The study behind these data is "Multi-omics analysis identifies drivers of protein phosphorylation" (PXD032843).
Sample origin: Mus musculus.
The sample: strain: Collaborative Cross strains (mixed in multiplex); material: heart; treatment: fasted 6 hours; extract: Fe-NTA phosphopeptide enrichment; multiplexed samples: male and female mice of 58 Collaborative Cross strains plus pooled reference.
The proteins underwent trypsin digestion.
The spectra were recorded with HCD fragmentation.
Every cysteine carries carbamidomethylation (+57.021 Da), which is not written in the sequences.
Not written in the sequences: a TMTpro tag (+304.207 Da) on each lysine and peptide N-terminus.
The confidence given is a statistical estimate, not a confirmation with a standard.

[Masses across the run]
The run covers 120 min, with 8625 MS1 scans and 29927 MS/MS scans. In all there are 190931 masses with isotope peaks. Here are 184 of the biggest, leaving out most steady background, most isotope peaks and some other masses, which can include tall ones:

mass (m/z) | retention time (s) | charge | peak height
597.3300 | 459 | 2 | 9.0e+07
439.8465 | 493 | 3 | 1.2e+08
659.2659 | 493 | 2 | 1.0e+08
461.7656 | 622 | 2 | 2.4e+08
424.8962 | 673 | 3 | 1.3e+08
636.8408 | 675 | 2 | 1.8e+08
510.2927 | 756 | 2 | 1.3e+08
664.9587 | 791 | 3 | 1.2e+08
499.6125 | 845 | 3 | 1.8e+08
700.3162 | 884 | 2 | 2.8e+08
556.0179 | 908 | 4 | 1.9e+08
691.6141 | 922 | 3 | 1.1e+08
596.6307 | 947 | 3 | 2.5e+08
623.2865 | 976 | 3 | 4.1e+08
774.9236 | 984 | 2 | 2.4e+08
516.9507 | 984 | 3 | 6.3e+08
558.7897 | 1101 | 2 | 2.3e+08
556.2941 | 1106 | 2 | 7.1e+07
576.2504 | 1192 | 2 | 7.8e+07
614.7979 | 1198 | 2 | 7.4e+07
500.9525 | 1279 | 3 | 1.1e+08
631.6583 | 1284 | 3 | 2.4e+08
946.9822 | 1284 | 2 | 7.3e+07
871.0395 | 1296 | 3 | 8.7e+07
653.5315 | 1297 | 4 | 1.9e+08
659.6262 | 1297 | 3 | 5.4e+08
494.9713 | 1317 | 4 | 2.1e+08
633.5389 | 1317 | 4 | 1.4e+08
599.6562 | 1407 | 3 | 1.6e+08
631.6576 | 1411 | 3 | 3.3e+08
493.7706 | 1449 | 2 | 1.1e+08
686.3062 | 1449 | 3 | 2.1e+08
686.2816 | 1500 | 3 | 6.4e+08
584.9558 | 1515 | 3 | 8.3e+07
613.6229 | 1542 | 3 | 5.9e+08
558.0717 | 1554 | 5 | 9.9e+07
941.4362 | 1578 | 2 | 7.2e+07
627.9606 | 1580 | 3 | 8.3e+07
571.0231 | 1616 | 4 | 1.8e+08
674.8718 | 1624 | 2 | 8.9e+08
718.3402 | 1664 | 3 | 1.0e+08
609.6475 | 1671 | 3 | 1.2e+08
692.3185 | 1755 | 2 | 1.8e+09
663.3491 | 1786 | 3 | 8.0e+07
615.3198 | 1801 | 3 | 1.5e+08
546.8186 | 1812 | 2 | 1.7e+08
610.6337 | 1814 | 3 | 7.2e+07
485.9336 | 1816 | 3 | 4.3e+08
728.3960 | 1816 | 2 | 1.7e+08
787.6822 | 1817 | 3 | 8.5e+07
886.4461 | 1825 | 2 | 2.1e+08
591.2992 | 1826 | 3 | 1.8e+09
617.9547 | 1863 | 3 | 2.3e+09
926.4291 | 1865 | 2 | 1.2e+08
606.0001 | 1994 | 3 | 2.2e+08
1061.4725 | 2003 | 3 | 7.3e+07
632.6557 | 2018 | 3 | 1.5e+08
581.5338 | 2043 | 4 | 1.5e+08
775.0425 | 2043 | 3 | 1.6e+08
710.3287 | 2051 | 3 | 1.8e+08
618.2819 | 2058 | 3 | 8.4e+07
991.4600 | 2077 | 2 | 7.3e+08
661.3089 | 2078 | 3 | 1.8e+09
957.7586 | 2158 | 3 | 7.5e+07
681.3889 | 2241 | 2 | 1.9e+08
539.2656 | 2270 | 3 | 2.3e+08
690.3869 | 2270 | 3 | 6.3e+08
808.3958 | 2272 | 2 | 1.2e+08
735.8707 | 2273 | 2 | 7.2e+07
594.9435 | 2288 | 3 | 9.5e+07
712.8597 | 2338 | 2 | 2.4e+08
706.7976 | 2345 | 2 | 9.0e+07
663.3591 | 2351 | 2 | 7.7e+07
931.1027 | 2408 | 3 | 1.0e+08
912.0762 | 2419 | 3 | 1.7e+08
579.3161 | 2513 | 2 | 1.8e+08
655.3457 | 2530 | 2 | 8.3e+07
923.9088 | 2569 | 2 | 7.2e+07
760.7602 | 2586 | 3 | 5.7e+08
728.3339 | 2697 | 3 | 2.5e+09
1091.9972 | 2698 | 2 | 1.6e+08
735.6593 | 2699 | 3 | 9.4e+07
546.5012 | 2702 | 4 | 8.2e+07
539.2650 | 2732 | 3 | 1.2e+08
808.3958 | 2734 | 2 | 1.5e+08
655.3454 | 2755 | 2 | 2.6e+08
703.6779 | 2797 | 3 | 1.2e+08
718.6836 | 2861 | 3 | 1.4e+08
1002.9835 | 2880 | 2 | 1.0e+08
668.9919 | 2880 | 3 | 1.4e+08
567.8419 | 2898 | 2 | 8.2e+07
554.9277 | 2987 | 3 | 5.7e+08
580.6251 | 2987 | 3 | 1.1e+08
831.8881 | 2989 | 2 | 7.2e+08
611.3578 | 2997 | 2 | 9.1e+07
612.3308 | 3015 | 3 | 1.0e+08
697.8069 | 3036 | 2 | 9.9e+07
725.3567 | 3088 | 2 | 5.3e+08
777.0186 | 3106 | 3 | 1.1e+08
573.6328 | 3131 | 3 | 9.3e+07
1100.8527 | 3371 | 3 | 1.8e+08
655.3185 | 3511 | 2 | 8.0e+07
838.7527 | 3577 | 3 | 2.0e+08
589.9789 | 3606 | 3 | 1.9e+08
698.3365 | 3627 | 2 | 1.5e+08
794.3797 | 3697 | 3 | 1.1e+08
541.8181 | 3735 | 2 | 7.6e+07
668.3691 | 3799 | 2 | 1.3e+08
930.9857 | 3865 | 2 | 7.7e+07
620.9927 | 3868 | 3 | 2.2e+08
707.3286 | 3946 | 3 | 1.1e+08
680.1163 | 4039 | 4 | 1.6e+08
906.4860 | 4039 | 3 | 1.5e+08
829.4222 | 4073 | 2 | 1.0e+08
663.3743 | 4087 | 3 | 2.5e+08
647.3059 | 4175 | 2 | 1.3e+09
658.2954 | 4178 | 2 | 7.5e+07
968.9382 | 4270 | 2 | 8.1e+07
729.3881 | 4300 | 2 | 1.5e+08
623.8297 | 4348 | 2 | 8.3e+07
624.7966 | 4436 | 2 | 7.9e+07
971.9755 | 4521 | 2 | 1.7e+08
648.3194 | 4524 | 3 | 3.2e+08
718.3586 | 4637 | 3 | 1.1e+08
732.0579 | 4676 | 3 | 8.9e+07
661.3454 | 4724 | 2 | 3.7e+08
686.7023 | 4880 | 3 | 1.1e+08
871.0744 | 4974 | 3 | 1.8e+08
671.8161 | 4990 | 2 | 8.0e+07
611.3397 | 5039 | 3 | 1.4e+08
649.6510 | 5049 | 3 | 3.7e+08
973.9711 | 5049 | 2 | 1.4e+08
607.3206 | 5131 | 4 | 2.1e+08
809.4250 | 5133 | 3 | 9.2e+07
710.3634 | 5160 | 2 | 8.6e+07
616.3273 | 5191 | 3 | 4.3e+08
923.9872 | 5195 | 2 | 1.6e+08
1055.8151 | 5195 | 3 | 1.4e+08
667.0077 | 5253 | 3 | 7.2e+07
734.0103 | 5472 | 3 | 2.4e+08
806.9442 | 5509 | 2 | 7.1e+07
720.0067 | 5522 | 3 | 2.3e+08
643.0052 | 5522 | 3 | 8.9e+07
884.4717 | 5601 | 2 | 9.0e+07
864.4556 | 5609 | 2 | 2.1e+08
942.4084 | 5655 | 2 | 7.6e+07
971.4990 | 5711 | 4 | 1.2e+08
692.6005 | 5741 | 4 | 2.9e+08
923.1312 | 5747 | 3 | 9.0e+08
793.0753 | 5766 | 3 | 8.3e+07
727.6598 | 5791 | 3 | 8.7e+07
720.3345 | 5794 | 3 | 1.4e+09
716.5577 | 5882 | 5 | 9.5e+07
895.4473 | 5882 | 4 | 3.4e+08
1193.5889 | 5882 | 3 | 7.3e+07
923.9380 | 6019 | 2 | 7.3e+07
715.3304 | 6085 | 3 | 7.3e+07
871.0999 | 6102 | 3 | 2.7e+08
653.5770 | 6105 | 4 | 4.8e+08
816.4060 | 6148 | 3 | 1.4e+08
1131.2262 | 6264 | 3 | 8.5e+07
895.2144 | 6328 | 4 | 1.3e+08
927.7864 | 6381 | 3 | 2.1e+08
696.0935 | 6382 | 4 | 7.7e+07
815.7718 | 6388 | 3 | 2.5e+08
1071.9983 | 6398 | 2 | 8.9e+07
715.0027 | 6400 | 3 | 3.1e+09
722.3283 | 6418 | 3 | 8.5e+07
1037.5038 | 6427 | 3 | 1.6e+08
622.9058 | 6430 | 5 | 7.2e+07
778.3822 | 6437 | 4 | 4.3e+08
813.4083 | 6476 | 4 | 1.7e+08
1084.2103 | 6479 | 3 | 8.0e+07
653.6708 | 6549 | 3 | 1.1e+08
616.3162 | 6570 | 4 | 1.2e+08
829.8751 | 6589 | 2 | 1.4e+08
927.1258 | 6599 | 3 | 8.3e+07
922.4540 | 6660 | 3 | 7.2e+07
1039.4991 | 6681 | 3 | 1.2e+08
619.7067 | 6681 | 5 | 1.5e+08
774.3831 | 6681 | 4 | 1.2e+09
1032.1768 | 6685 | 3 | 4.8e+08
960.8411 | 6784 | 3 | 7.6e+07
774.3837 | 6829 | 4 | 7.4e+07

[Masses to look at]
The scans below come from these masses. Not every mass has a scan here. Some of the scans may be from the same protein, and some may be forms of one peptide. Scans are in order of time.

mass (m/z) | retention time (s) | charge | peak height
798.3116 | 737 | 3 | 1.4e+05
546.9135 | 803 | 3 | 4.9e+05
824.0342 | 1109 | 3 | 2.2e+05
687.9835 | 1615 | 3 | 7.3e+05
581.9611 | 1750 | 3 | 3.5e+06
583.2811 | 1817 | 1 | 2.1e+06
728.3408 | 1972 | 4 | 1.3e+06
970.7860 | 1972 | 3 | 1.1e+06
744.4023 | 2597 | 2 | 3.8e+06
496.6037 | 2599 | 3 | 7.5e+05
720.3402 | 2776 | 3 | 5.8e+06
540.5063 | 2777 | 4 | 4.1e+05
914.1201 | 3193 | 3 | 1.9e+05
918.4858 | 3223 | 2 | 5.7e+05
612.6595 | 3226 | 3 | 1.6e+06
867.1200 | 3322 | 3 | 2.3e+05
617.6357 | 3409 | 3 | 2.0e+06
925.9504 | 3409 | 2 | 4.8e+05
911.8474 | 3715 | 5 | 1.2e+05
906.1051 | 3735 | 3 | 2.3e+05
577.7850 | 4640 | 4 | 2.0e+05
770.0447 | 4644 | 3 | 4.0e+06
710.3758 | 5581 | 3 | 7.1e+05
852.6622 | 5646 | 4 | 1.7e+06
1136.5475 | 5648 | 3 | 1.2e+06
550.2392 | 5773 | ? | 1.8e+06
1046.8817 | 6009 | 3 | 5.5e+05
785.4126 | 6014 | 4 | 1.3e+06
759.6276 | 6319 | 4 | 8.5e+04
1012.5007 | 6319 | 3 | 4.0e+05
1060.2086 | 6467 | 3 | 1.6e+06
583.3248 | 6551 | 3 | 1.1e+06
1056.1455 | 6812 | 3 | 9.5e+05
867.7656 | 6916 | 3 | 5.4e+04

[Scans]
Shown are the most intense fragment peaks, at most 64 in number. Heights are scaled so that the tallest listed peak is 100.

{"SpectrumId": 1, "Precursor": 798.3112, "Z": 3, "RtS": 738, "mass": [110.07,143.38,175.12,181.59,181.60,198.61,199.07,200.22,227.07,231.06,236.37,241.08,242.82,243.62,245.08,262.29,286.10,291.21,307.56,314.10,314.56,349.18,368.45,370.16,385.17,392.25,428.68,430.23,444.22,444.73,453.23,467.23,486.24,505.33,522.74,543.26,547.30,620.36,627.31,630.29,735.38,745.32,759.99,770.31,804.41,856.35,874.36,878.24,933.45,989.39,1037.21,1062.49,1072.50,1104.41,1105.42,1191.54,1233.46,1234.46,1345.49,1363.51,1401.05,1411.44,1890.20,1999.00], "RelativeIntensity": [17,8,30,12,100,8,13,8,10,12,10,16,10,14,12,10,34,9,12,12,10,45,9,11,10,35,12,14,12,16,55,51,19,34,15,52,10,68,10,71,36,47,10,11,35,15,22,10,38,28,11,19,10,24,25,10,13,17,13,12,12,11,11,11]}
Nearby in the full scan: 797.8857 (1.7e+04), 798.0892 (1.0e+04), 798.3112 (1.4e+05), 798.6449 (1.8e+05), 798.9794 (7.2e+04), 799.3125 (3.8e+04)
Suggested sequence: SLDDS[Phospho]EEEDDEDSGHSSR (very strong, 99%)
Peak assignments: 110.07 Imm-H | 175.12 y1 | 227.07 internal ED-H2O | 231.06 internal DD | 243.62 y4 2+ | 245.08 internal ED | 349.18 y3 | 392.25 b1 | 428.68 y8-H2O 2+ | 486.24 y4 | 505.33 b2 | 543.26 y5 | 620.36 b3 | 630.29 y6 | 735.38 b4 | 745.32 y7 | 804.41 b5-H3PO4 | 856.35 y8-H2O | 874.36 y8 | 933.45 b6-H3PO4 | 989.39 y9 | 1062.49 b7-H3PO4 | 1104.41 y10 | 1105.42 y10 isotope | 1191.54 b8-H3PO4 | 1233.46 y11 | 1234.46 y11 isotope

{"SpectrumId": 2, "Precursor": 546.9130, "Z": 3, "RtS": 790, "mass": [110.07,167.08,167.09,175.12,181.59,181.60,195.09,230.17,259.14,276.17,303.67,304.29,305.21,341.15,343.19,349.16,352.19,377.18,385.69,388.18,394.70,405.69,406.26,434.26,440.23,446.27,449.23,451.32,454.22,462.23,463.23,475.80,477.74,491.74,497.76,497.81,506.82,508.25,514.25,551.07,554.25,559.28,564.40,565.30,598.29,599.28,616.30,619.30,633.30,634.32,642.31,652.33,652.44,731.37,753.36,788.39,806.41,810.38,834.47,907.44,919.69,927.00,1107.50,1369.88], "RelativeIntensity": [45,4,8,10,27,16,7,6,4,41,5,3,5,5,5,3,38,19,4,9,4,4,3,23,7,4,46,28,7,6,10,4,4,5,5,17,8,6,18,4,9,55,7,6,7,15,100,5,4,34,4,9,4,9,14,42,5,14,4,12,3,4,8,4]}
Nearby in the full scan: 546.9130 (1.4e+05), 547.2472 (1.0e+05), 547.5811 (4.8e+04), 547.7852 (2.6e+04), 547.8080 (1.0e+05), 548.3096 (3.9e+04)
Suggested sequence: EMS[Phospho]PGHGPGETR (very strong, 99%)
Peak assignments: 110.07 Imm-H | 167.09 internal GH-CO | 175.12 y1 | 195.09 internal GH | 259.14 y2-NH3 | 276.17 y2 | 305.21 cleaved tag | 341.15 internal GPGE | 349.16 internal PGHG | 377.18 y7 2+ | 405.69 y8 2+ | 406.26 a1 | 434.26 b1 | 454.22 y9 2+ | 462.23 y4 | 463.23 b6-H3PO4 2+ | 491.74 b7-H3PO4 2+ | 514.25 precursor-H3PO4 3+ | 554.25 y11-H3PO4 2+ | 559.28 y5 | 565.30 b2 | 598.29 y6-H2O | 599.28 y6-NH3 | 616.30 y6 | 633.30 b10-H3PO4 2+ | 634.32 b3-H3PO4 | 731.37 b4-H3PO4 | 753.36 y7 | 788.39 b5-H3PO4 | 810.38 y8 | 907.44 y9 | 1107.50 y11-H3PO4

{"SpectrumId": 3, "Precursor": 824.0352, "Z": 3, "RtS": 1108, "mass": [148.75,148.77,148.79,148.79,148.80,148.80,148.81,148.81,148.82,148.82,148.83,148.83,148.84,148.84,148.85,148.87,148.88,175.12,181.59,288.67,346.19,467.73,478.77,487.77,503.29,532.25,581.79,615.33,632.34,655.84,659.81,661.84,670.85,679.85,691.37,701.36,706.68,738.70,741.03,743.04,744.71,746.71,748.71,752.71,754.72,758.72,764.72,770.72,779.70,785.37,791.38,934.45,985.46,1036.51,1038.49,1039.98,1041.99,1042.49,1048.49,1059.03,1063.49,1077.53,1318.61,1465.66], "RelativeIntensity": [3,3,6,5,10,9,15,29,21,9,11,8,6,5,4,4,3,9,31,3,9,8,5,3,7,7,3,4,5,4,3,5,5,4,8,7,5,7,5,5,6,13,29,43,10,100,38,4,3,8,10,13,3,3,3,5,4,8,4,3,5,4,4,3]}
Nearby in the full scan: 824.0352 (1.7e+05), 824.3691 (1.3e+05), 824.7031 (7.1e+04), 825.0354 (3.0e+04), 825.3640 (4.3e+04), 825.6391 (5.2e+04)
Suggested sequence: RDDQDEVSS[Phospho]VRS[Phospho]EGGTIR (moderate, 70%) or RDDQDEVS[Phospho]SVRS[Phospho]EGGTIR (very weak, 30%)
Localization is not certain.
Peak assignments under the best match: 175.12 y1 | 288.67 b2 2+ | 346.19 b3 2+ | 467.73 b5 2+ | 478.77 y9-H3PO4 2+ | 503.29 y5 | 532.25 b6 2+ | 581.79 b7 2+ | 632.34 y6 | 659.81 b9-H3PO4 2+ | 691.37 b3 | 701.36 y7-H3PO4 | 791.38 precursor-H3PO4 3+ | 934.45 b5 | 1063.49 b6 | 1318.61 b9-H3PO4

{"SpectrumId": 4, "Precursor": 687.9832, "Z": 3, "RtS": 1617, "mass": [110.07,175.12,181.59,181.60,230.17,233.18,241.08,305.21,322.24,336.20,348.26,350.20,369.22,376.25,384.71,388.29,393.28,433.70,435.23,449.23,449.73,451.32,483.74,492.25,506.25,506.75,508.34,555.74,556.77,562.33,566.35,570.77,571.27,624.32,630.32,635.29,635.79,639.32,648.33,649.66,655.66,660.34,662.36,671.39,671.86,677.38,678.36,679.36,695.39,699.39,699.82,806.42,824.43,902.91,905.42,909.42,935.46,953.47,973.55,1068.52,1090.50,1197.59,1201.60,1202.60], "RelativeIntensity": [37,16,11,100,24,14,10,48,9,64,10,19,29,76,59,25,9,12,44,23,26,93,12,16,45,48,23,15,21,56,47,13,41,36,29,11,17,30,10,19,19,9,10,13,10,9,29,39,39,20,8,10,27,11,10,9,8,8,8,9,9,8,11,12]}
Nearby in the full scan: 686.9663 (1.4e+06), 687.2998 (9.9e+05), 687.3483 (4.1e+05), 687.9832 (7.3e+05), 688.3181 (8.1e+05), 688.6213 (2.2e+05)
Suggested sequence: not identified

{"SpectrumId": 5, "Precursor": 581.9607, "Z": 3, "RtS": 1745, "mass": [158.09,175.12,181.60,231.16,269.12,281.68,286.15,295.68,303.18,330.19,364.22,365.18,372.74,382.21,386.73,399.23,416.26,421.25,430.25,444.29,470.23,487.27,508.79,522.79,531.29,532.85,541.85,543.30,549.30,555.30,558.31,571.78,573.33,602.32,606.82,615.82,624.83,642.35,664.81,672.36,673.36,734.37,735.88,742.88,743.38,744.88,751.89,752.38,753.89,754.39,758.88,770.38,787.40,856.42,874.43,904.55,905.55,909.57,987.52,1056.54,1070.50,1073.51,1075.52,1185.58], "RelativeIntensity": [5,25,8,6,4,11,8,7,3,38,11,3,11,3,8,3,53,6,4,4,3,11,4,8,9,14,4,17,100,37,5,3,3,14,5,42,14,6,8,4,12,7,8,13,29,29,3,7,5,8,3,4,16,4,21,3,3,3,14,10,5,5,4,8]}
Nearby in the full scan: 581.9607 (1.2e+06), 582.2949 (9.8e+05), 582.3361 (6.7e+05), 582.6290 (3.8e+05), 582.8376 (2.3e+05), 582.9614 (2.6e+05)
Suggested sequence: RES[Phospho]LSNAADLQR (very strong, 99%)
Peak assignments: 158.09 y1-NH3 | 175.12 y1 | 231.16 b1 2+ | 286.15 y2-NH3 | 295.68 b2 2+ | 303.18 y2 | 330.19 b3-H3PO4 2+ | 386.73 b4-H3PO4 2+ | 399.23 y3-NH3 | 416.26 y3 | 430.25 b5-H3PO4 2+ | 470.23 b5-H2O 2+ | 487.27 b6-H3PO4 2+ | 522.79 b7-H3PO4 2+ | 531.29 y4 | 549.30 precursor-H3PO4 3+ | 558.31 b8-H3PO4 2+ | 571.78 b7 2+ | 573.33 b2-NH3 | 602.32 y5 | 615.82 b9-H3PO4 2+ | 664.81 b9 2+ | 672.36 b10-H3PO4 2+ | 673.36 y6 | 770.38 y7-NH3 | 787.40 y7 | 856.42 y8-H2O | 874.43 y8 | 987.52 y9 | 1056.54 y10-H3PO4 | 1185.58 y11-H3PO4

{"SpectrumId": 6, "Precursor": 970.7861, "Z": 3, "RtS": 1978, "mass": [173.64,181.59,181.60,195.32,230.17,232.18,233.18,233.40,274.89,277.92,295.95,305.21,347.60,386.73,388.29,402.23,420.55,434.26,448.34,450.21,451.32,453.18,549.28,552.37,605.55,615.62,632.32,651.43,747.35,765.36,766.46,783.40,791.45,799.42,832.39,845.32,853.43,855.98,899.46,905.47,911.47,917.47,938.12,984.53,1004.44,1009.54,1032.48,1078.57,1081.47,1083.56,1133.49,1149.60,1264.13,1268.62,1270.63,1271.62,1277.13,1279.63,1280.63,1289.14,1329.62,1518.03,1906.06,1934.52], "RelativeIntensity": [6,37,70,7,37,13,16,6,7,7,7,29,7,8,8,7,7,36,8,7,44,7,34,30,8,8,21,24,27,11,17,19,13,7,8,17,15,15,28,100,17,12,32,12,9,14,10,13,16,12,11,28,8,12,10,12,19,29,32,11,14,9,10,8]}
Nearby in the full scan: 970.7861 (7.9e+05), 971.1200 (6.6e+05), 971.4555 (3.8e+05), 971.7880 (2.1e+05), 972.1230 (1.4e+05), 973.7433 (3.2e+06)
Suggested sequence: EDT[Phospho]DQEEKAS[Phospho]NEDVTK (very strong, 99%)
Peak assignments: 305.21 cleaved tag | 434.26 b1 | 451.32 y1 | 549.28 b2 | 552.37 y2 | 632.32 b3-H3PO4 | 651.43 y3 | 747.35 b4-H3PO4 | 766.46 y4 | 783.40 b8-H3PO4 2+ | 791.45 y9-H3PO4 2+ | 832.39 b8 2+ | 845.32 b4 | 855.98 y10-H3PO4 2+ | 938.12 precursor-H3PO4 3+ | 984.53 y12-H3PO4 2+ | 1004.44 b6-H3PO4 | 1009.54 y6 | 1078.57 y7-H3PO4 | 1081.47 b13-H3PO4 2+ | 1133.49 b7-H3PO4 | 1149.60 y8-H3PO4

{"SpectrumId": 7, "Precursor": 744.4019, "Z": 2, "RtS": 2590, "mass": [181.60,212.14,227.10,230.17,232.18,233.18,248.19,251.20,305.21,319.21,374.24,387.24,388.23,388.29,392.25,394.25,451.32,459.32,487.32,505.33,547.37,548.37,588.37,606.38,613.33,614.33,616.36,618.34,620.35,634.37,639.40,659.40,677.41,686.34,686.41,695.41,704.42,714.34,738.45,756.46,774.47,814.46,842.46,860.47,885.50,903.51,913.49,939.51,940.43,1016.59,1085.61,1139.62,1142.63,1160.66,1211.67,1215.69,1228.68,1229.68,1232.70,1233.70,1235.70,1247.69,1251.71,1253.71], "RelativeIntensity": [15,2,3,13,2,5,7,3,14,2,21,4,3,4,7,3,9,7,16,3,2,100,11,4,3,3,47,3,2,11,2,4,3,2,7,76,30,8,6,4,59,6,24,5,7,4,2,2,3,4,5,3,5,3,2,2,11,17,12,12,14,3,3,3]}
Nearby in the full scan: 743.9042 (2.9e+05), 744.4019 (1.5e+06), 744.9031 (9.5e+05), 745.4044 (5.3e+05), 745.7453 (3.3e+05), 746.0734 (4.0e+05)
Suggested sequence: S[Phospho]LEPEPK (very strong, 99%)
Peak assignments: 227.10 internal EP | 305.21 cleaved tag | 451.32 y1 | 487.32 b2-H3PO4 | 548.37 y2 | 616.36 b3-H3PO4 | 659.40 y3-H2O | 677.41 y3 | 686.34 a3 | 695.41 precursor-H3PO4 2+ | 714.34 b3 | 756.46 y4-H2O | 774.47 y4 | 842.46 b5-H3PO4 | 885.50 y5-H2O | 903.51 y5 | 939.51 b6-H3PO4 | 940.43 b5 | 1016.59 y6

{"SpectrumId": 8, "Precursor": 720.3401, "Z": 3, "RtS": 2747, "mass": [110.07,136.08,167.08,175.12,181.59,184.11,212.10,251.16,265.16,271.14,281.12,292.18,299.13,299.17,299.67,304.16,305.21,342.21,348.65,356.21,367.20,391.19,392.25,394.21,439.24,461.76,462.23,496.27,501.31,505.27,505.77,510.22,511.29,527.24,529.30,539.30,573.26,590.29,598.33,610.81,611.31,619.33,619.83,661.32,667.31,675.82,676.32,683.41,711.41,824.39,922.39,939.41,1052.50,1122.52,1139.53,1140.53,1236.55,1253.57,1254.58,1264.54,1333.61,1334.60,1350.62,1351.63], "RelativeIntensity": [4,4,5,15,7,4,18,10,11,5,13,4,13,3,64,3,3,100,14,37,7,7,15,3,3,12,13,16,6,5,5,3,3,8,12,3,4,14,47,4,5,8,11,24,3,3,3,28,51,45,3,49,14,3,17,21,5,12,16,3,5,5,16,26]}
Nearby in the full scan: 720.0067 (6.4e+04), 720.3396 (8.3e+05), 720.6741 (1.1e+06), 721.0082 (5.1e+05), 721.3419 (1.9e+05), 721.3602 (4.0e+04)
Suggested sequence: SHS[Phospho]LPNSLDYAQASER (very strong, 99%)
Peak assignments: 110.07 Imm-H | 136.08 Imm-Y | 175.12 y1 | 184.11 internal PN-CO | 212.10 internal PN | 265.16 b2 2+ | 271.14 internal AQA | 281.12 internal PNS-H2O | 299.13 internal PNS | 299.67 b3-H3PO4 2+ | 304.16 y2 | 305.21 cleaved tag | 348.65 b3 2+ | 356.21 b4-H3PO4 2+ | 391.19 y3 | 392.25 b1 | 461.76 b6-H3PO4 2+ | 462.23 y4 | 501.31 a2 | 505.27 b7-H3PO4 2+ | 505.77 b7-H3PO4 2+ isotope | 511.29 b2-H2O | 527.24 internal PNSLD | 529.30 b2 | 573.26 y5-NH3 | 590.29 y5 | 598.33 b3-H3PO4 | 619.33 b9-H3PO4 2+ | 619.83 b9-H3PO4 2+ isotope | 661.32 y6 | 675.82 y12 2+ | 676.32 y12 2+ isotope | 711.41 b4-H3PO4 | 824.39 y7 | 922.39 y8-NH3 | 939.41 y8 | 1052.50 y9 | 1139.53 y10 | 1140.53 y10 isotope | 1236.55 y11-NH3 | 1253.57 y11 | 1254.58 y11 isotope | 1333.61 y12-NH3 | 1334.60 y12-NH3 isotope | 1350.62 y12 | 1351.63 y12 isotope

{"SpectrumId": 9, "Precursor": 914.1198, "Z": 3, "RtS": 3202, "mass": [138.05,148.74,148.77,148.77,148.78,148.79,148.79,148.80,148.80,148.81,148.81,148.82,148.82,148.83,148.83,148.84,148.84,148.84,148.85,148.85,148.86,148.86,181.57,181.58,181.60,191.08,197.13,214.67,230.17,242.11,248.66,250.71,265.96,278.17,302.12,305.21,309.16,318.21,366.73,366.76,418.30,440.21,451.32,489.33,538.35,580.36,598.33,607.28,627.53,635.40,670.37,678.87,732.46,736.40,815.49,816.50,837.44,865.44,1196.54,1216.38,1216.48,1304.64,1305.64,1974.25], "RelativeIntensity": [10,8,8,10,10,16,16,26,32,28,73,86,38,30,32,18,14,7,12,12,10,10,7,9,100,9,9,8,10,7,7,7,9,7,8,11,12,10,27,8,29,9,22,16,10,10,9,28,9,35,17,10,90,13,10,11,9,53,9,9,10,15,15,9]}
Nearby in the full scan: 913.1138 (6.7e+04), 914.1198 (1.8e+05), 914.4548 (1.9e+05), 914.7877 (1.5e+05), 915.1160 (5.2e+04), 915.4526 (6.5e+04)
Suggested sequence: IASCEPVQDPPNSQT[Phospho]PPSK (strong, 85%) or IASCEPVQDPPNS[Phospho]QTPPSK (very weak, 15%)
Localization is not certain.
Peak assignments under the best match: 305.21 cleaved tag | 309.16 internal PPN | 318.21 y3 2+ | 366.73 y4 2+ | 418.30 b1 | 440.21 internal PVQD | 451.32 y1 | 489.33 b2 | 538.35 y2 | 635.40 y3 | 732.46 y4 | 736.40 b4 | 815.49 y5-H3PO4 | 837.44 a5 | 865.44 b5 | 1304.64 b9 | 1305.64 b9 isotope

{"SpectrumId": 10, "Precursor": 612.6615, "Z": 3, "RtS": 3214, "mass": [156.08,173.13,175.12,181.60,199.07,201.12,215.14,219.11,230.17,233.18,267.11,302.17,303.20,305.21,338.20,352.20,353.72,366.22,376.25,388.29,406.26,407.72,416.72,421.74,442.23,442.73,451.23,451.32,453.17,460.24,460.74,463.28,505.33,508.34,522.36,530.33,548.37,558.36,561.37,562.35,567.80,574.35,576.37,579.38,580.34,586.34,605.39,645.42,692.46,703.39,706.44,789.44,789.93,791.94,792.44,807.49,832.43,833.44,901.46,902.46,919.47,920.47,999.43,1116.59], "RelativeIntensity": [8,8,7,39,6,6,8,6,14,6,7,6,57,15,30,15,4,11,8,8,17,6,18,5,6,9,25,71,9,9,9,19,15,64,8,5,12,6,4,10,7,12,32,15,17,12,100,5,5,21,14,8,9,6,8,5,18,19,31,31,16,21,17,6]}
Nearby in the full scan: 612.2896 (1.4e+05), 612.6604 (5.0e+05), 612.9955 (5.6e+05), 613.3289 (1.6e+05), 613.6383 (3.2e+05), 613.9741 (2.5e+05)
Suggested sequence: TQNPSSQNTSRRR (very strong, 99%)
Peak assignments: 175.12 y1 | 305.21 cleaved tag | 338.20 y5 2+ | 406.26 b1 | 574.35 y4 | 789.44 y6 | 832.43 b5 | 833.44 b5 isotope | 901.46 b6-H2O | 902.46 b6-NH3 | 919.47 b6

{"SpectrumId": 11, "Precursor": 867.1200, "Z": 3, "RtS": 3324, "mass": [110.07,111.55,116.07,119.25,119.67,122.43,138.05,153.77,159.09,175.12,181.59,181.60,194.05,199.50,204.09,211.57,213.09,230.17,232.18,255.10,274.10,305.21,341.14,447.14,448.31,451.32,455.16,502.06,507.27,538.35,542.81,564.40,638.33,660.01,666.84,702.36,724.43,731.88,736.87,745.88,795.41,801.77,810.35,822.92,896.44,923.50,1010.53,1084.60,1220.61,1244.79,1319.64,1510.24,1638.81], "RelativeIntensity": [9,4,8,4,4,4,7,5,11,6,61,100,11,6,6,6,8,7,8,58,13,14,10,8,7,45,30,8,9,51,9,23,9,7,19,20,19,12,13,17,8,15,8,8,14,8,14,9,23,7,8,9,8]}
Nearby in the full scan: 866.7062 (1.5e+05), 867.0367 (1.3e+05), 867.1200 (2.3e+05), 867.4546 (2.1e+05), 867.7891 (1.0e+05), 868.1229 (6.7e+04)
Suggested sequence: SQRYSSVYGASVSDEDLK (very strong, 99%)
Peak assignments: 305.21 cleaved tag | 447.14 internal SDED | 451.32 y1 | 507.27 b6 2+ | 564.40 y2 | 638.33 b8 2+ | 666.84 b9 2+ | 702.36 b10 2+ | 736.87 b11-H2O 2+ | 745.88 b11 2+ | 795.41 b12 2+ | 896.44 b14 2+ | 923.50 y5 | 1010.53 y6

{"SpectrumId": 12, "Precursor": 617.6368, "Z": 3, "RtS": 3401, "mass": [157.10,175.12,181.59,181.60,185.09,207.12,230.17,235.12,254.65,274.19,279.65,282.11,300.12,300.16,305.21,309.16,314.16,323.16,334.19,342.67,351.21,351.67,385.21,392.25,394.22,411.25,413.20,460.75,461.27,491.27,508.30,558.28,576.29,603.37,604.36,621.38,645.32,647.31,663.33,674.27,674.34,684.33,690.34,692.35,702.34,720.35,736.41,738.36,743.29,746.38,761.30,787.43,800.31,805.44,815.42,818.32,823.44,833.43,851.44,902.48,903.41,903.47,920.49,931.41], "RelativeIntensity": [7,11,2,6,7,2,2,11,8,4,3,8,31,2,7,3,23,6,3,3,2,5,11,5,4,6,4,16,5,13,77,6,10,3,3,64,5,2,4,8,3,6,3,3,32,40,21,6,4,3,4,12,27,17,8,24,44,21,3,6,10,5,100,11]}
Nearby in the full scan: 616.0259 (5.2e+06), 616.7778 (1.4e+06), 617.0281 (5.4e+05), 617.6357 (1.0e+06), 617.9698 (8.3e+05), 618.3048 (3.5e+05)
Suggested sequence: SS[Phospho]DSGLPSDIPHVR (strong, 90%) or S[Phospho]SDSGLPSDIPHVR (very weak, 5%)
Localization is not certain.
Peak assignments under the best match: 157.10 internal PS-CO | 175.12 y1 | 185.09 internal PS | 207.12 internal PH-CO | 235.12 internal PH | 254.65 y4 2+ | 274.19 y2 | 282.11 internal PSD-H2O | 300.12 internal PSD | 305.21 cleaved tag | 334.19 internal PHV | 392.25 b1 | 394.22 y3-NH3 | 411.25 y3 | 413.20 internal LPSD | 460.75 y8 2+ | 461.27 b2-H3PO4 | 491.27 y4-NH3 | 508.30 y4 | 576.29 b3-H3PO4 | 604.36 y5-NH3 | 621.38 y5 | 647.31 internal PSDIPH | 663.33 b4-H3PO4 | 674.27 b3 | 720.35 b5-H3PO4 | 736.41 y6 | 743.29 b4-H2O | 761.30 b4 | 800.31 b5-H2O | 805.44 y7-H2O | 818.32 b5 | 823.44 y7 | 833.43 b6-H3PO4 | 902.48 y8-H2O | 903.41 a6 | 903.47 y8-NH3 | 920.49 y8 | 931.41 b6

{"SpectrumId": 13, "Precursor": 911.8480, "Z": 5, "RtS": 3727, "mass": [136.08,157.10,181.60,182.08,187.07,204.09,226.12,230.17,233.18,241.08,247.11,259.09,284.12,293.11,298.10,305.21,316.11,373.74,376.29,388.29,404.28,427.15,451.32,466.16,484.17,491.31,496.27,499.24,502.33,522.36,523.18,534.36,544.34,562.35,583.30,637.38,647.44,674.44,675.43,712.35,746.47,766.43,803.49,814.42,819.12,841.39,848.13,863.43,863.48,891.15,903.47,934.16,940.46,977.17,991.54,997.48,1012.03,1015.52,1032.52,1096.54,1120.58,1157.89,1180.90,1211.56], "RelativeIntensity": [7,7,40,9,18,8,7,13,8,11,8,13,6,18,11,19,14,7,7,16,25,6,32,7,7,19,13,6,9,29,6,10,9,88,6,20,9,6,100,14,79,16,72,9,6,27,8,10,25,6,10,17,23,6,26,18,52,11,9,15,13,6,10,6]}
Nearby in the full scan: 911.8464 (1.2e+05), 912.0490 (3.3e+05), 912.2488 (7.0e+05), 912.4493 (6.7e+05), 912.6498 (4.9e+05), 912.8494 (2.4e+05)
Suggested sequence: unassigned

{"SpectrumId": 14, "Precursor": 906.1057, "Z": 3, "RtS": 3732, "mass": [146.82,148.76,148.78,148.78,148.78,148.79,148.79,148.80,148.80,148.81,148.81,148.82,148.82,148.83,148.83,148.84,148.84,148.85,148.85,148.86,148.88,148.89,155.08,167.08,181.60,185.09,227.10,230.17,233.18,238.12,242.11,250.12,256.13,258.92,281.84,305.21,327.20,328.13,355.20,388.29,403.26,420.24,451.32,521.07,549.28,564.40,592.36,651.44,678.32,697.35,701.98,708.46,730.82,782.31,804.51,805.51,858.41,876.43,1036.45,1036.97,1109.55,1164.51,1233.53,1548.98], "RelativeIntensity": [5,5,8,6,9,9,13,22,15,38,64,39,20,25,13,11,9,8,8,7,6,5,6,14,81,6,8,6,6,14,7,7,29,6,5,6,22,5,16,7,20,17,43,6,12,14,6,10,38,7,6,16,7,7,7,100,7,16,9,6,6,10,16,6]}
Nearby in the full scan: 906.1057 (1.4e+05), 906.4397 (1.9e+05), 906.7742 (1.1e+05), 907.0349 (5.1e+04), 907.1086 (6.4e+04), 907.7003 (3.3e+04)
Suggested sequence: DEEPTCQS[Phospho]PEPSAVPGSLK (moderate, 80%) or DEEPTCQSPEPS[Phospho]AVPGSLK (very weak, 15%)
Localization is not certain.
Peak assignments under the best match: 238.12 internal PSA-H2O | 242.11 internal PGS | 256.13 internal PSA | 305.21 cleaved tag | 355.20 internal PSAV | 403.26 y5 2+ | 420.24 b1 | 451.32 y1 | 549.28 b2 | 564.40 y2 | 651.44 y3 | 678.32 b3 | 708.46 y4 | 805.51 y5 | 858.41 b5-H2O | 876.43 b5 | 1036.45 b6 | 1164.51 b7 | 1233.53 b8-H3PO4

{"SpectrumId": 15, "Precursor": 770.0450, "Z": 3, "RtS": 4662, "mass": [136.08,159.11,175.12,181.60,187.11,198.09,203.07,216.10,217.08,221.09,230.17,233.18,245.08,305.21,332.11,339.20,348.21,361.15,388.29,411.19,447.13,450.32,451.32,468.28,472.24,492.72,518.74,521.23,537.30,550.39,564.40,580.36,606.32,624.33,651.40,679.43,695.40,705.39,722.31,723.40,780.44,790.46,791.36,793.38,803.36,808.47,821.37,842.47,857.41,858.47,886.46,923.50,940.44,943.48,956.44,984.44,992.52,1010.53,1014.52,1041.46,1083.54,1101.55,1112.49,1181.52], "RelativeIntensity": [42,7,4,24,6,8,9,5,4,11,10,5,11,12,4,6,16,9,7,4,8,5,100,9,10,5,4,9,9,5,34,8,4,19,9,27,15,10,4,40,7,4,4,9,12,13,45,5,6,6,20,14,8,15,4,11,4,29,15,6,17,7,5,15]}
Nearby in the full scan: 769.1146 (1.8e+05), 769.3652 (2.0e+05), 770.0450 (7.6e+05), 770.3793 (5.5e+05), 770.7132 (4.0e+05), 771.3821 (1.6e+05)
Compared with scan 11, the neutral mass is about 291.22 Da lighter. Shared peaks include that scan's y1, y2, y5 and y6.
Suggested sequence: YS[Phospho]SVYGASVSDEDLK (strong, 95%) or YSS[Phospho]VYGASVSDEDLK (very weak, 5%)
Localization is not certain.
Peak assignments under the best match: 136.08 Imm-Y | 159.11 internal SV-CO | 187.11 internal SV | 198.09 internal GAS-H2O | 203.07 internal SD | 216.10 internal GAS | 217.08 internal DE-CO | 221.09 internal YG | 245.08 internal DE | 305.21 cleaved tag | 332.11 internal SDE | 447.13 internal SDED | 451.32 y1 | 468.28 b1 | 537.30 b2-H3PO4 | 564.40 y2 | 624.33 b3-H3PO4 | 679.43 y3 | 722.31 b3 | 723.40 b4-H3PO4 | 790.46 y4-H2O | 793.38 a4 | 803.36 b4-H2O | 808.47 y4 | 821.37 b4 | 886.46 b5-H3PO4 | 923.50 y5 | 943.48 b6-H3PO4 | 956.44 a5 | 984.44 b5 | 992.52 y6-H2O | 1010.53 y6 | 1014.52 b7-H3PO4 | 1041.46 b6 | 1101.55 b8-H3PO4 | 1112.49 b7 | 1181.52 b8-H2O

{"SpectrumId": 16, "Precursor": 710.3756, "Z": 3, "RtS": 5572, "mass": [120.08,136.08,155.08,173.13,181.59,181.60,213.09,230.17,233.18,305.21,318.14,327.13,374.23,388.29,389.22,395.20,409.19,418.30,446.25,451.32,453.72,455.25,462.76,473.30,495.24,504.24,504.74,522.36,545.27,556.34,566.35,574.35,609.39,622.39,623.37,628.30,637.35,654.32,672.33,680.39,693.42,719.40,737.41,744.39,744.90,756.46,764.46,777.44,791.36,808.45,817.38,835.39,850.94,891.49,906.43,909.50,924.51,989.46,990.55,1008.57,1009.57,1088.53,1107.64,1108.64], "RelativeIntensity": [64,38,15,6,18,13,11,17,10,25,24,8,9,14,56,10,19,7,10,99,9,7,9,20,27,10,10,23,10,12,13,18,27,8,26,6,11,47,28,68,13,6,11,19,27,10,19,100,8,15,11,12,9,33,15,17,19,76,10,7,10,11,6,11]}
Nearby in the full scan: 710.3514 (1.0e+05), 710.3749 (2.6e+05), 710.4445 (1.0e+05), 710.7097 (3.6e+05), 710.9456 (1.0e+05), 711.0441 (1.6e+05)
Suggested sequence: S[Phospho]VTYATVVFPGGDK (very strong, 99%)
Peak assignments: 120.08 Imm-F | 136.08 Imm-Y | 155.08 internal PG | 305.21 cleaved tag | 327.13 internal PGGD | 389.22 y5 2+ | 451.32 y1 | 462.76 y6 2+ | 473.30 b2-H3PO4 | 566.35 y2 | 574.35 b3-H3PO4 | 623.37 y3 | 654.32 b3-H2O | 672.33 b3 | 680.39 y4 | 737.41 b4-H3PO4 | 777.44 y5 | 808.45 b5-H3PO4 | 817.38 b4-H2O | 835.39 b4 | 906.43 b5 | 909.50 b6-H3PO4 | 924.51 y6 | 989.46 b6-H2O | 1008.57 b7-H3PO4 | 1088.53 b7-H2O | 1107.64 b8-H3PO4

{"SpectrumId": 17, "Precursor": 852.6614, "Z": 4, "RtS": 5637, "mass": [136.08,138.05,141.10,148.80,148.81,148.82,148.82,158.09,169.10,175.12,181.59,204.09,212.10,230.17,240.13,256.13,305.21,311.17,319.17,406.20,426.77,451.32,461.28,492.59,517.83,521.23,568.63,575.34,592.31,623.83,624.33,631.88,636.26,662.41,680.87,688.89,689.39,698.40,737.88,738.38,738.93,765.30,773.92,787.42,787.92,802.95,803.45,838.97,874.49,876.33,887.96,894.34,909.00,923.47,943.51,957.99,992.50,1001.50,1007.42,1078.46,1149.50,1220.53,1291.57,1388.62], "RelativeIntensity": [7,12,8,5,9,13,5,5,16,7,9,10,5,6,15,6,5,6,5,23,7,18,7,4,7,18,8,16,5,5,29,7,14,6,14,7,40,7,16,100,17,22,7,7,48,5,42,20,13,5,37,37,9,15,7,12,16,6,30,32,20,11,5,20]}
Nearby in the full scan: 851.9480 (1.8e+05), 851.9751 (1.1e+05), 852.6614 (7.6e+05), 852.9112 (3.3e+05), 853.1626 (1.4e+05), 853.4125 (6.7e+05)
Suggested sequence: KDS[Phospho]LDLDVEAASSPAAAALEEDDSSGR (very strong, 99%)
Peak assignments: 141.10 internal PA-CO | 158.09 y1-NH3 | 169.10 internal PA | 175.12 y1 | 240.13 internal PAA | 256.13 internal SPA | 305.21 cleaved tag | 311.17 internal PAAA | 319.17 y3 | 406.20 y4 | 426.77 b2 2+ | 461.28 b3-H3PO4 2+ | 517.83 b4-H3PO4 2+ | 521.23 y5 | 575.34 b5-H3PO4 2+ | 624.33 b5 2+ | 631.88 b6-H3PO4 2+ | 636.26 y6 | 680.87 b6 2+ | 689.39 b7-H3PO4 2+ | 738.38 b7 2+ | 738.93 b8-H3PO4 2+ | 765.30 y7 | 787.92 b8 2+ | 803.45 b9-H3PO4 2+ | 838.97 b10-H3PO4 2+ | 874.49 b11-H3PO4 2+ | 876.33 y8-H2O | 887.96 b10 2+ | 894.34 y8 | 923.47 b11 2+ | 957.99 b12-H2O 2+ | 1001.50 b13-H2O 2+ | 1007.42 y9 | 1078.46 y10 | 1149.50 y11 | 1220.53 y12 | 1291.57 y13 | 1388.62 y14

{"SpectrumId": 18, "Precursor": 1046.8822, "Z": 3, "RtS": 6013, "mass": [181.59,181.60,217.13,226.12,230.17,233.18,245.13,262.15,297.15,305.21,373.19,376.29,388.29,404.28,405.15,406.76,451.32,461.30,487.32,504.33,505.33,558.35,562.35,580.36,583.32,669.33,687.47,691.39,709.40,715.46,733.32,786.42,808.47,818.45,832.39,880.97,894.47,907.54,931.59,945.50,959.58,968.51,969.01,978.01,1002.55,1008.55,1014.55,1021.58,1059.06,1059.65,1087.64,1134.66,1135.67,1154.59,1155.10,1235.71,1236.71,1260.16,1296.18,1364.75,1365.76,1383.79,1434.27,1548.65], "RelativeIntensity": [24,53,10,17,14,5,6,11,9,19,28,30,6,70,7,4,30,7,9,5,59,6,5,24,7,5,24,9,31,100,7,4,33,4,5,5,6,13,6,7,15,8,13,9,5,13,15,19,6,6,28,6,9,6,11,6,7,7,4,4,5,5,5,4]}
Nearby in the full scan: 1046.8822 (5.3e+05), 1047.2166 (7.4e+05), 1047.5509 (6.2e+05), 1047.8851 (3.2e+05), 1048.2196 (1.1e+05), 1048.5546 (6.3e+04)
Suggested sequence: VTPLPFQPQASS[Phospho]HETLNVVEEK (weak, 55%) or VTPLPFQPQAS[Phospho]SHETLNVVEEK (weak, 45%)
Localization is not certain.
Peak assignments under the best match: 217.13 internal PF-CO | 226.12 internal QP | 245.13 internal PF | 297.15 internal PQA | 305.21 cleaved tag | 373.19 internal PFQ | 376.29 a1 | 404.28 b1 | 451.32 y1 | 487.32 b2-H2O | 505.33 b2 | 562.35 y2-H2O | 580.36 y2 | 583.32 internal PLPFQ | 669.33 internal PFQPQA | 687.47 a4 | 691.39 y3-H2O | 709.40 y3 | 715.46 b4 | 808.47 y4 | 907.54 y5 | 931.59 a6 | 959.58 b6 | 1021.58 y6 | 1059.65 a7 | 1087.64 b7 | 1134.66 y7 | 1235.71 y8 | 1236.71 y8 isotope | 1364.75 y9 | 1365.76 y9 isotope | 1383.79 b10

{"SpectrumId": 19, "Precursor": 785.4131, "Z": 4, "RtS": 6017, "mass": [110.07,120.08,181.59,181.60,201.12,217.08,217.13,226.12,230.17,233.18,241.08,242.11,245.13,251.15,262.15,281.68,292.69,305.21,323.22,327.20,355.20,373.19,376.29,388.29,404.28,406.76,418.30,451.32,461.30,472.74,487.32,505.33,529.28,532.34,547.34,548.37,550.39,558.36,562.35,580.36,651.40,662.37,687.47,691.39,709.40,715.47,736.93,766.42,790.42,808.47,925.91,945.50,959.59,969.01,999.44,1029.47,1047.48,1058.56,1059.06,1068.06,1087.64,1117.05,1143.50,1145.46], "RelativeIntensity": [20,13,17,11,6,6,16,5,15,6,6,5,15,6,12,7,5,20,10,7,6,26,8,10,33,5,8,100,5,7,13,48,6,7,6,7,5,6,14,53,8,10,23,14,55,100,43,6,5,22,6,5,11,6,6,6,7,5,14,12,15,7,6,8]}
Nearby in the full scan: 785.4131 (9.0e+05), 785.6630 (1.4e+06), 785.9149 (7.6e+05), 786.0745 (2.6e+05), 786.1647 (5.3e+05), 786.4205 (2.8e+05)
Suggested sequence: VTPLPFQPQAS[Phospho]SHETLNVVEEK (very weak, 35%) or VTPLPFQPQASS[Phospho]HETLNVVEEK (very weak, 35%) or VTPLPFQPQASSHET[Phospho]LNVVEEK (very weak, 20%)
Localization is not certain.
Peak assignments under the best match: 110.07 Imm-H | 120.08 Imm-F | 217.13 internal PF-CO | 226.12 internal QP | 245.13 internal PF | 281.68 y2-H2O 2+ | 305.21 cleaved tag | 327.20 internal LNV | 373.19 internal PFQ | 376.29 a1 | 404.28 b1 | 451.32 y1 | 487.32 b2-H2O | 505.33 b2 | 562.35 y2-H2O | 580.36 y2 | 687.47 a4 | 691.39 y3-H2O | 709.40 y3 | 715.47 b4 | 808.47 y4 | 959.59 b6 | 1087.64 b7

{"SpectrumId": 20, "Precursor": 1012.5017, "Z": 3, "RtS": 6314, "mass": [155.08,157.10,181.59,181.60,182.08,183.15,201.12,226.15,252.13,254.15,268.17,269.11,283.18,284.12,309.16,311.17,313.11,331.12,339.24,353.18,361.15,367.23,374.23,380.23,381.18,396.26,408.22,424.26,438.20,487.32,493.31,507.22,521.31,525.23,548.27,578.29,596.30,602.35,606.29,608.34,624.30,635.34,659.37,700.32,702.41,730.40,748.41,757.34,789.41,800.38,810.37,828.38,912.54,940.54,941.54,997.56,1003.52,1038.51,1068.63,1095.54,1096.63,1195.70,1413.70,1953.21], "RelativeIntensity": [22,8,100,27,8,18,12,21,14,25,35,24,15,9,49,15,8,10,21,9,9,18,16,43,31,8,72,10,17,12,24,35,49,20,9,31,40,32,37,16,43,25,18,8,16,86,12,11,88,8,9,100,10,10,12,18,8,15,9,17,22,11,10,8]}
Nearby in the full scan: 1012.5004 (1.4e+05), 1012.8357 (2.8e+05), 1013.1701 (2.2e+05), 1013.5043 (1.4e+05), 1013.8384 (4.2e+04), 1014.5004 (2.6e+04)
Suggested sequence: S[Phospho]LDGAPIGVVDQSPPGEGSVPGPGVISY (strong, 90%)
Peak assignments: 182.08 y1 | 252.13 internal PPG | 254.15 internal VPG | 268.17 internal PIG | 269.11 y2 | 284.12 internal PGE | 309.16 internal PGPG | 311.17 internal GPGV | 313.11 internal DQS-H2O | 331.12 internal DQS | 367.23 internal PIGV | 381.18 internal PPGE | 408.22 internal PGPGV | 438.20 internal PPGEG | 487.32 b2-H3PO4 | 521.31 internal PGPGVI | 525.23 internal PPGEGS | 602.35 b3-H3PO4 | 635.34 y6 | 659.37 b4-H3PO4 | 700.32 b3 | 730.40 b5-H3PO4 | 757.34 b4 | 789.41 y8 | 800.38 a5 | 810.37 b5-H2O | 828.38 b5 | 940.54 b7-H3PO4 | 941.54 b7-H3PO4 isotope | 997.56 b8-H3PO4 | 1038.51 b7 | 1095.54 b8 | 1096.63 b9-H3PO4 | 1195.70 b10-H3PO4

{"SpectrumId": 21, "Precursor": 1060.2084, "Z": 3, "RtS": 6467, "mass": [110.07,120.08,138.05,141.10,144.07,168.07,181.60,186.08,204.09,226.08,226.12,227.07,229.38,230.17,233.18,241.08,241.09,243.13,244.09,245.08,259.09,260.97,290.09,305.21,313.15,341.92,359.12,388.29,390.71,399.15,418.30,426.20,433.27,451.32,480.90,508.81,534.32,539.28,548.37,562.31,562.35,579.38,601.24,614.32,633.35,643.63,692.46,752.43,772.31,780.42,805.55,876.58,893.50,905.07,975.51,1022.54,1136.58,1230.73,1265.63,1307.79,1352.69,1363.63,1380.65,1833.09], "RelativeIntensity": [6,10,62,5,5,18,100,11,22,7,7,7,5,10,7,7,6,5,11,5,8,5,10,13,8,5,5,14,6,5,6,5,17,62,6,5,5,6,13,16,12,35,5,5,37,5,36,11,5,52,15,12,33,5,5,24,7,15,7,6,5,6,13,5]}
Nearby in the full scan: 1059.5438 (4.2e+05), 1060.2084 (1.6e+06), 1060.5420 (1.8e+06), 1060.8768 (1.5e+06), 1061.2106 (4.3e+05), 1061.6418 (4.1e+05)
Suggested sequence: QEAFLENEDLGNSVGS[Phospho]VEALLQK (moderate, 80%) or QEAFLENEDLGNS[Phospho]VGSVEALLQK (very weak, 15%)
Localization is not certain.
Peak assignments under the best match: 120.08 Imm-F | 226.08 internal EN-H2O | 227.07 internal ED-H2O | 243.13 internal LE | 244.09 internal EN | 245.08 internal ED | 305.21 cleaved tag | 359.12 internal NED | 433.27 b1 | 451.32 y1 | 534.32 a2 | 562.31 b2 | 562.35 y2-NH3 | 579.38 y2 | 633.35 b3 | 692.46 y3 | 752.43 a4 | 780.42 b4 | 805.55 y4 | 876.58 y5 | 893.50 b5 | 1022.54 b6 | 1136.58 b7 | 1230.73 y9-H3PO4 | 1265.63 b8 | 1363.63 b9-NH3 | 1380.65 b9

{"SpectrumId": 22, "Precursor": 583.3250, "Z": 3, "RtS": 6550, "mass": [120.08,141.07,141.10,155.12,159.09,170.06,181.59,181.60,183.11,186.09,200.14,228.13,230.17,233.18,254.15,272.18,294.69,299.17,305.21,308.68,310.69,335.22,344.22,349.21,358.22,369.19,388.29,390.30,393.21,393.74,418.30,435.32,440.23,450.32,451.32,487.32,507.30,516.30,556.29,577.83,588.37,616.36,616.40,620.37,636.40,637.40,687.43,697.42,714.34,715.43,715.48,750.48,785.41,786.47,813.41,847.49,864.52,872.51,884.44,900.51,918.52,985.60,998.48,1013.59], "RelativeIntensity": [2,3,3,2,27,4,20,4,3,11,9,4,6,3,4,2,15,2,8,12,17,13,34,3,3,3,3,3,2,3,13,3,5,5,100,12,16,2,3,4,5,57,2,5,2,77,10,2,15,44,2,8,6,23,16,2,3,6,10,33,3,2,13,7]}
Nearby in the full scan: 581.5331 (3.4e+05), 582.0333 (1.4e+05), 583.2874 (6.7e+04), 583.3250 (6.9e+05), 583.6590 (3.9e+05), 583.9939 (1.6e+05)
Suggested sequence: LS[Phospho]EVANLWK (very strong, 99%)
Peak assignments: 159.09 Imm-W | 186.09 internal AN | 200.14 internal NL-CO | 228.13 internal NL | 299.17 internal ANL | 305.21 cleaved tag | 310.69 y2-NH3 2+ | 390.30 a1 | 418.30 b1 | 451.32 y1 | 487.32 b2-H3PO4 | 616.36 b3-H3PO4 | 620.37 y2-NH3 | 637.40 y2 | 714.34 b3 | 715.43 b4-H3PO4 | 750.48 y3 | 785.41 a4 | 786.47 b5-H3PO4 | 813.41 b4 | 847.49 y4-NH3 | 864.52 y4 | 884.44 b5 | 900.51 b6-H3PO4 | 998.48 b6 | 1013.59 b7-H3PO4

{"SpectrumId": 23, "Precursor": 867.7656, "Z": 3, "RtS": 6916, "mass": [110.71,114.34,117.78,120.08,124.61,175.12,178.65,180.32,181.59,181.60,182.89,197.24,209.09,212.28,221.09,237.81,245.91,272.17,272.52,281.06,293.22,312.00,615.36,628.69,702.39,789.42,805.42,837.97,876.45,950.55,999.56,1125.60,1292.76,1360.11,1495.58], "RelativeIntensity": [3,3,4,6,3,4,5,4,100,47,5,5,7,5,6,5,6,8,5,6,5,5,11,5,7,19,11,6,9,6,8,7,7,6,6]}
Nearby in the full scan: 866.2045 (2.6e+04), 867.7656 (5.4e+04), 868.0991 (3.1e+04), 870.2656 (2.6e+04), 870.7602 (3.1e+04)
Suggested sequence: unidentified

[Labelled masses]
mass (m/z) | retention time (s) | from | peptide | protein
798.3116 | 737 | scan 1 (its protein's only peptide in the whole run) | SLDDS[Phospho]EEEDDEDSGHSSR | Pkd2 (rests on one peptide)
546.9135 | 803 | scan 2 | EMS[Phospho]PGHGPGETR | Epb41l2
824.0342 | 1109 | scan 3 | RDDQDEVSS[Phospho]VRS[Phospho]EGGTIR (site uncertain) | Larp1b
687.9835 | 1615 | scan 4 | unassigned | -
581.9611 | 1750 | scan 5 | RES[Phospho]LSNAADLQR | Spta1
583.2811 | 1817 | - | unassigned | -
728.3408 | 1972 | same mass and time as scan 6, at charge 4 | EDT[Phospho]DQEEKAS[Phospho]NEDVTK | Psip1
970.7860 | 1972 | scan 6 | EDT[Phospho]DQEEKAS[Phospho]NEDVTK | Psip1
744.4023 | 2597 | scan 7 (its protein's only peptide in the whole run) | S[Phospho]LEPEPK | Fhod1 (rests on one peptide)
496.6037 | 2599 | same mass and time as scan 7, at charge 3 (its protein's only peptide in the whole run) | S[Phospho]LEPEPK | Fhod1 (rests on one peptide)
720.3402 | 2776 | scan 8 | SHS[Phospho]LPNSLDYAQASER | Rmdn3
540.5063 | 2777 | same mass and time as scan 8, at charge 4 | SHS[Phospho]LPNSLDYAQASER | Rmdn3
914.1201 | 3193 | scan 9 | IASCEPVQDPPNSQT[Phospho]PPSK (site uncertain) | Treml1
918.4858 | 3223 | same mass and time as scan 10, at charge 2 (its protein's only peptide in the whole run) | TQNPSSQNTSRRR | Kansl1l (rests on one peptide)
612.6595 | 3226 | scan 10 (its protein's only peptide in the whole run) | TQNPSSQNTSRRR | Kansl1l (rests on one peptide)
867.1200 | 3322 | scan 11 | SQRYSSVYGASVSDEDLK | Chchd3
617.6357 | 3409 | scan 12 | SS[Phospho]DSGLPSDIPHVR (site uncertain) | Treml1
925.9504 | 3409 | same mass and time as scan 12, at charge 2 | SS[Phospho]DSGLPSDIPHVR (site uncertain) | Treml1
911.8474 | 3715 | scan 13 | unassigned | -
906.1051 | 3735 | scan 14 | DEEPTCQS[Phospho]PEPSAVPGSLK (site uncertain) | Niban1
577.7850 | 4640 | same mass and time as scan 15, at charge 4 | YS[Phospho]SVYGASVSDEDLK (site uncertain) | Chchd3
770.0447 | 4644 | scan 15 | YS[Phospho]SVYGASVSDEDLK (site uncertain) | Chchd3
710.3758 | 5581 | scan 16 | S[Phospho]VTYATVVFPGGDK | Treml1
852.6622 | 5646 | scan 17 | KDS[Phospho]LDLDVEAASSPAAAALEEDDSSGR | Rmdn3
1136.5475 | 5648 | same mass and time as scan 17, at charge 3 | KDS[Phospho]LDLDVEAASSPAAAALEEDDSSGR | Rmdn3
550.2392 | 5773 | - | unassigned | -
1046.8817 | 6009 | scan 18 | VTPLPFQPQASS[Phospho]HETLNVVEEK (site uncertain) | Epb41l2
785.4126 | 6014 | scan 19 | VTPLPFQPQAS[Phospho]SHETLNVVEEK (site uncertain) | Epb41l2
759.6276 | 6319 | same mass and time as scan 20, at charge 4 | S[Phospho]LDGAPIGVVDQSPPGEGSVPGPGVISY | Epb41l2
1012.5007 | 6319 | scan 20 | S[Phospho]LDGAPIGVVDQSPPGEGSVPGPGVISY | Epb41l2
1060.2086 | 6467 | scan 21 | QEAFLENEDLGNSVGS[Phospho]VEALLQK (site uncertain) | Spta1
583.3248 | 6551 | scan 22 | LS[Phospho]EVANLWK | Spta1
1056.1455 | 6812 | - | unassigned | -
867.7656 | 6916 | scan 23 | unassigned | -

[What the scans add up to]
- Scans 2, 18, 19 and 20: 3 peptides of Band 4.1-like protein 2 (Epb41l2, O70318). These scans cover residues 543-570, 655-676 and 696-707 of its 988 residues.
- Scans 5, 21 and 22: 3 peptides of Spectrin alpha chain, erythrocytic 1 (Spta1, P08032). These scans cover residues 255-266, 493-515 and 660-668 of its 2415 residues.
- Scans 8 and 17: 2 peptides of Regulator of microtubule dynamics protein 3 (Rmdn3, Q3UJU9). These scans cover residues 44-59 and 210-236 of its 470 residues.
- Scans 9, 12 and 16: 3 peptides of Trem-like transcript 1 protein (Treml1, Q8K558). These scans cover residues 228-241, 283-296 and 299-317 of its 317 residues.
- Scans 11 and 15: 2 peptides of MICOS complex subunit Mic19 (Chchd3, Q9CRB9). These scans cover residues 46-63 of its 227 residues.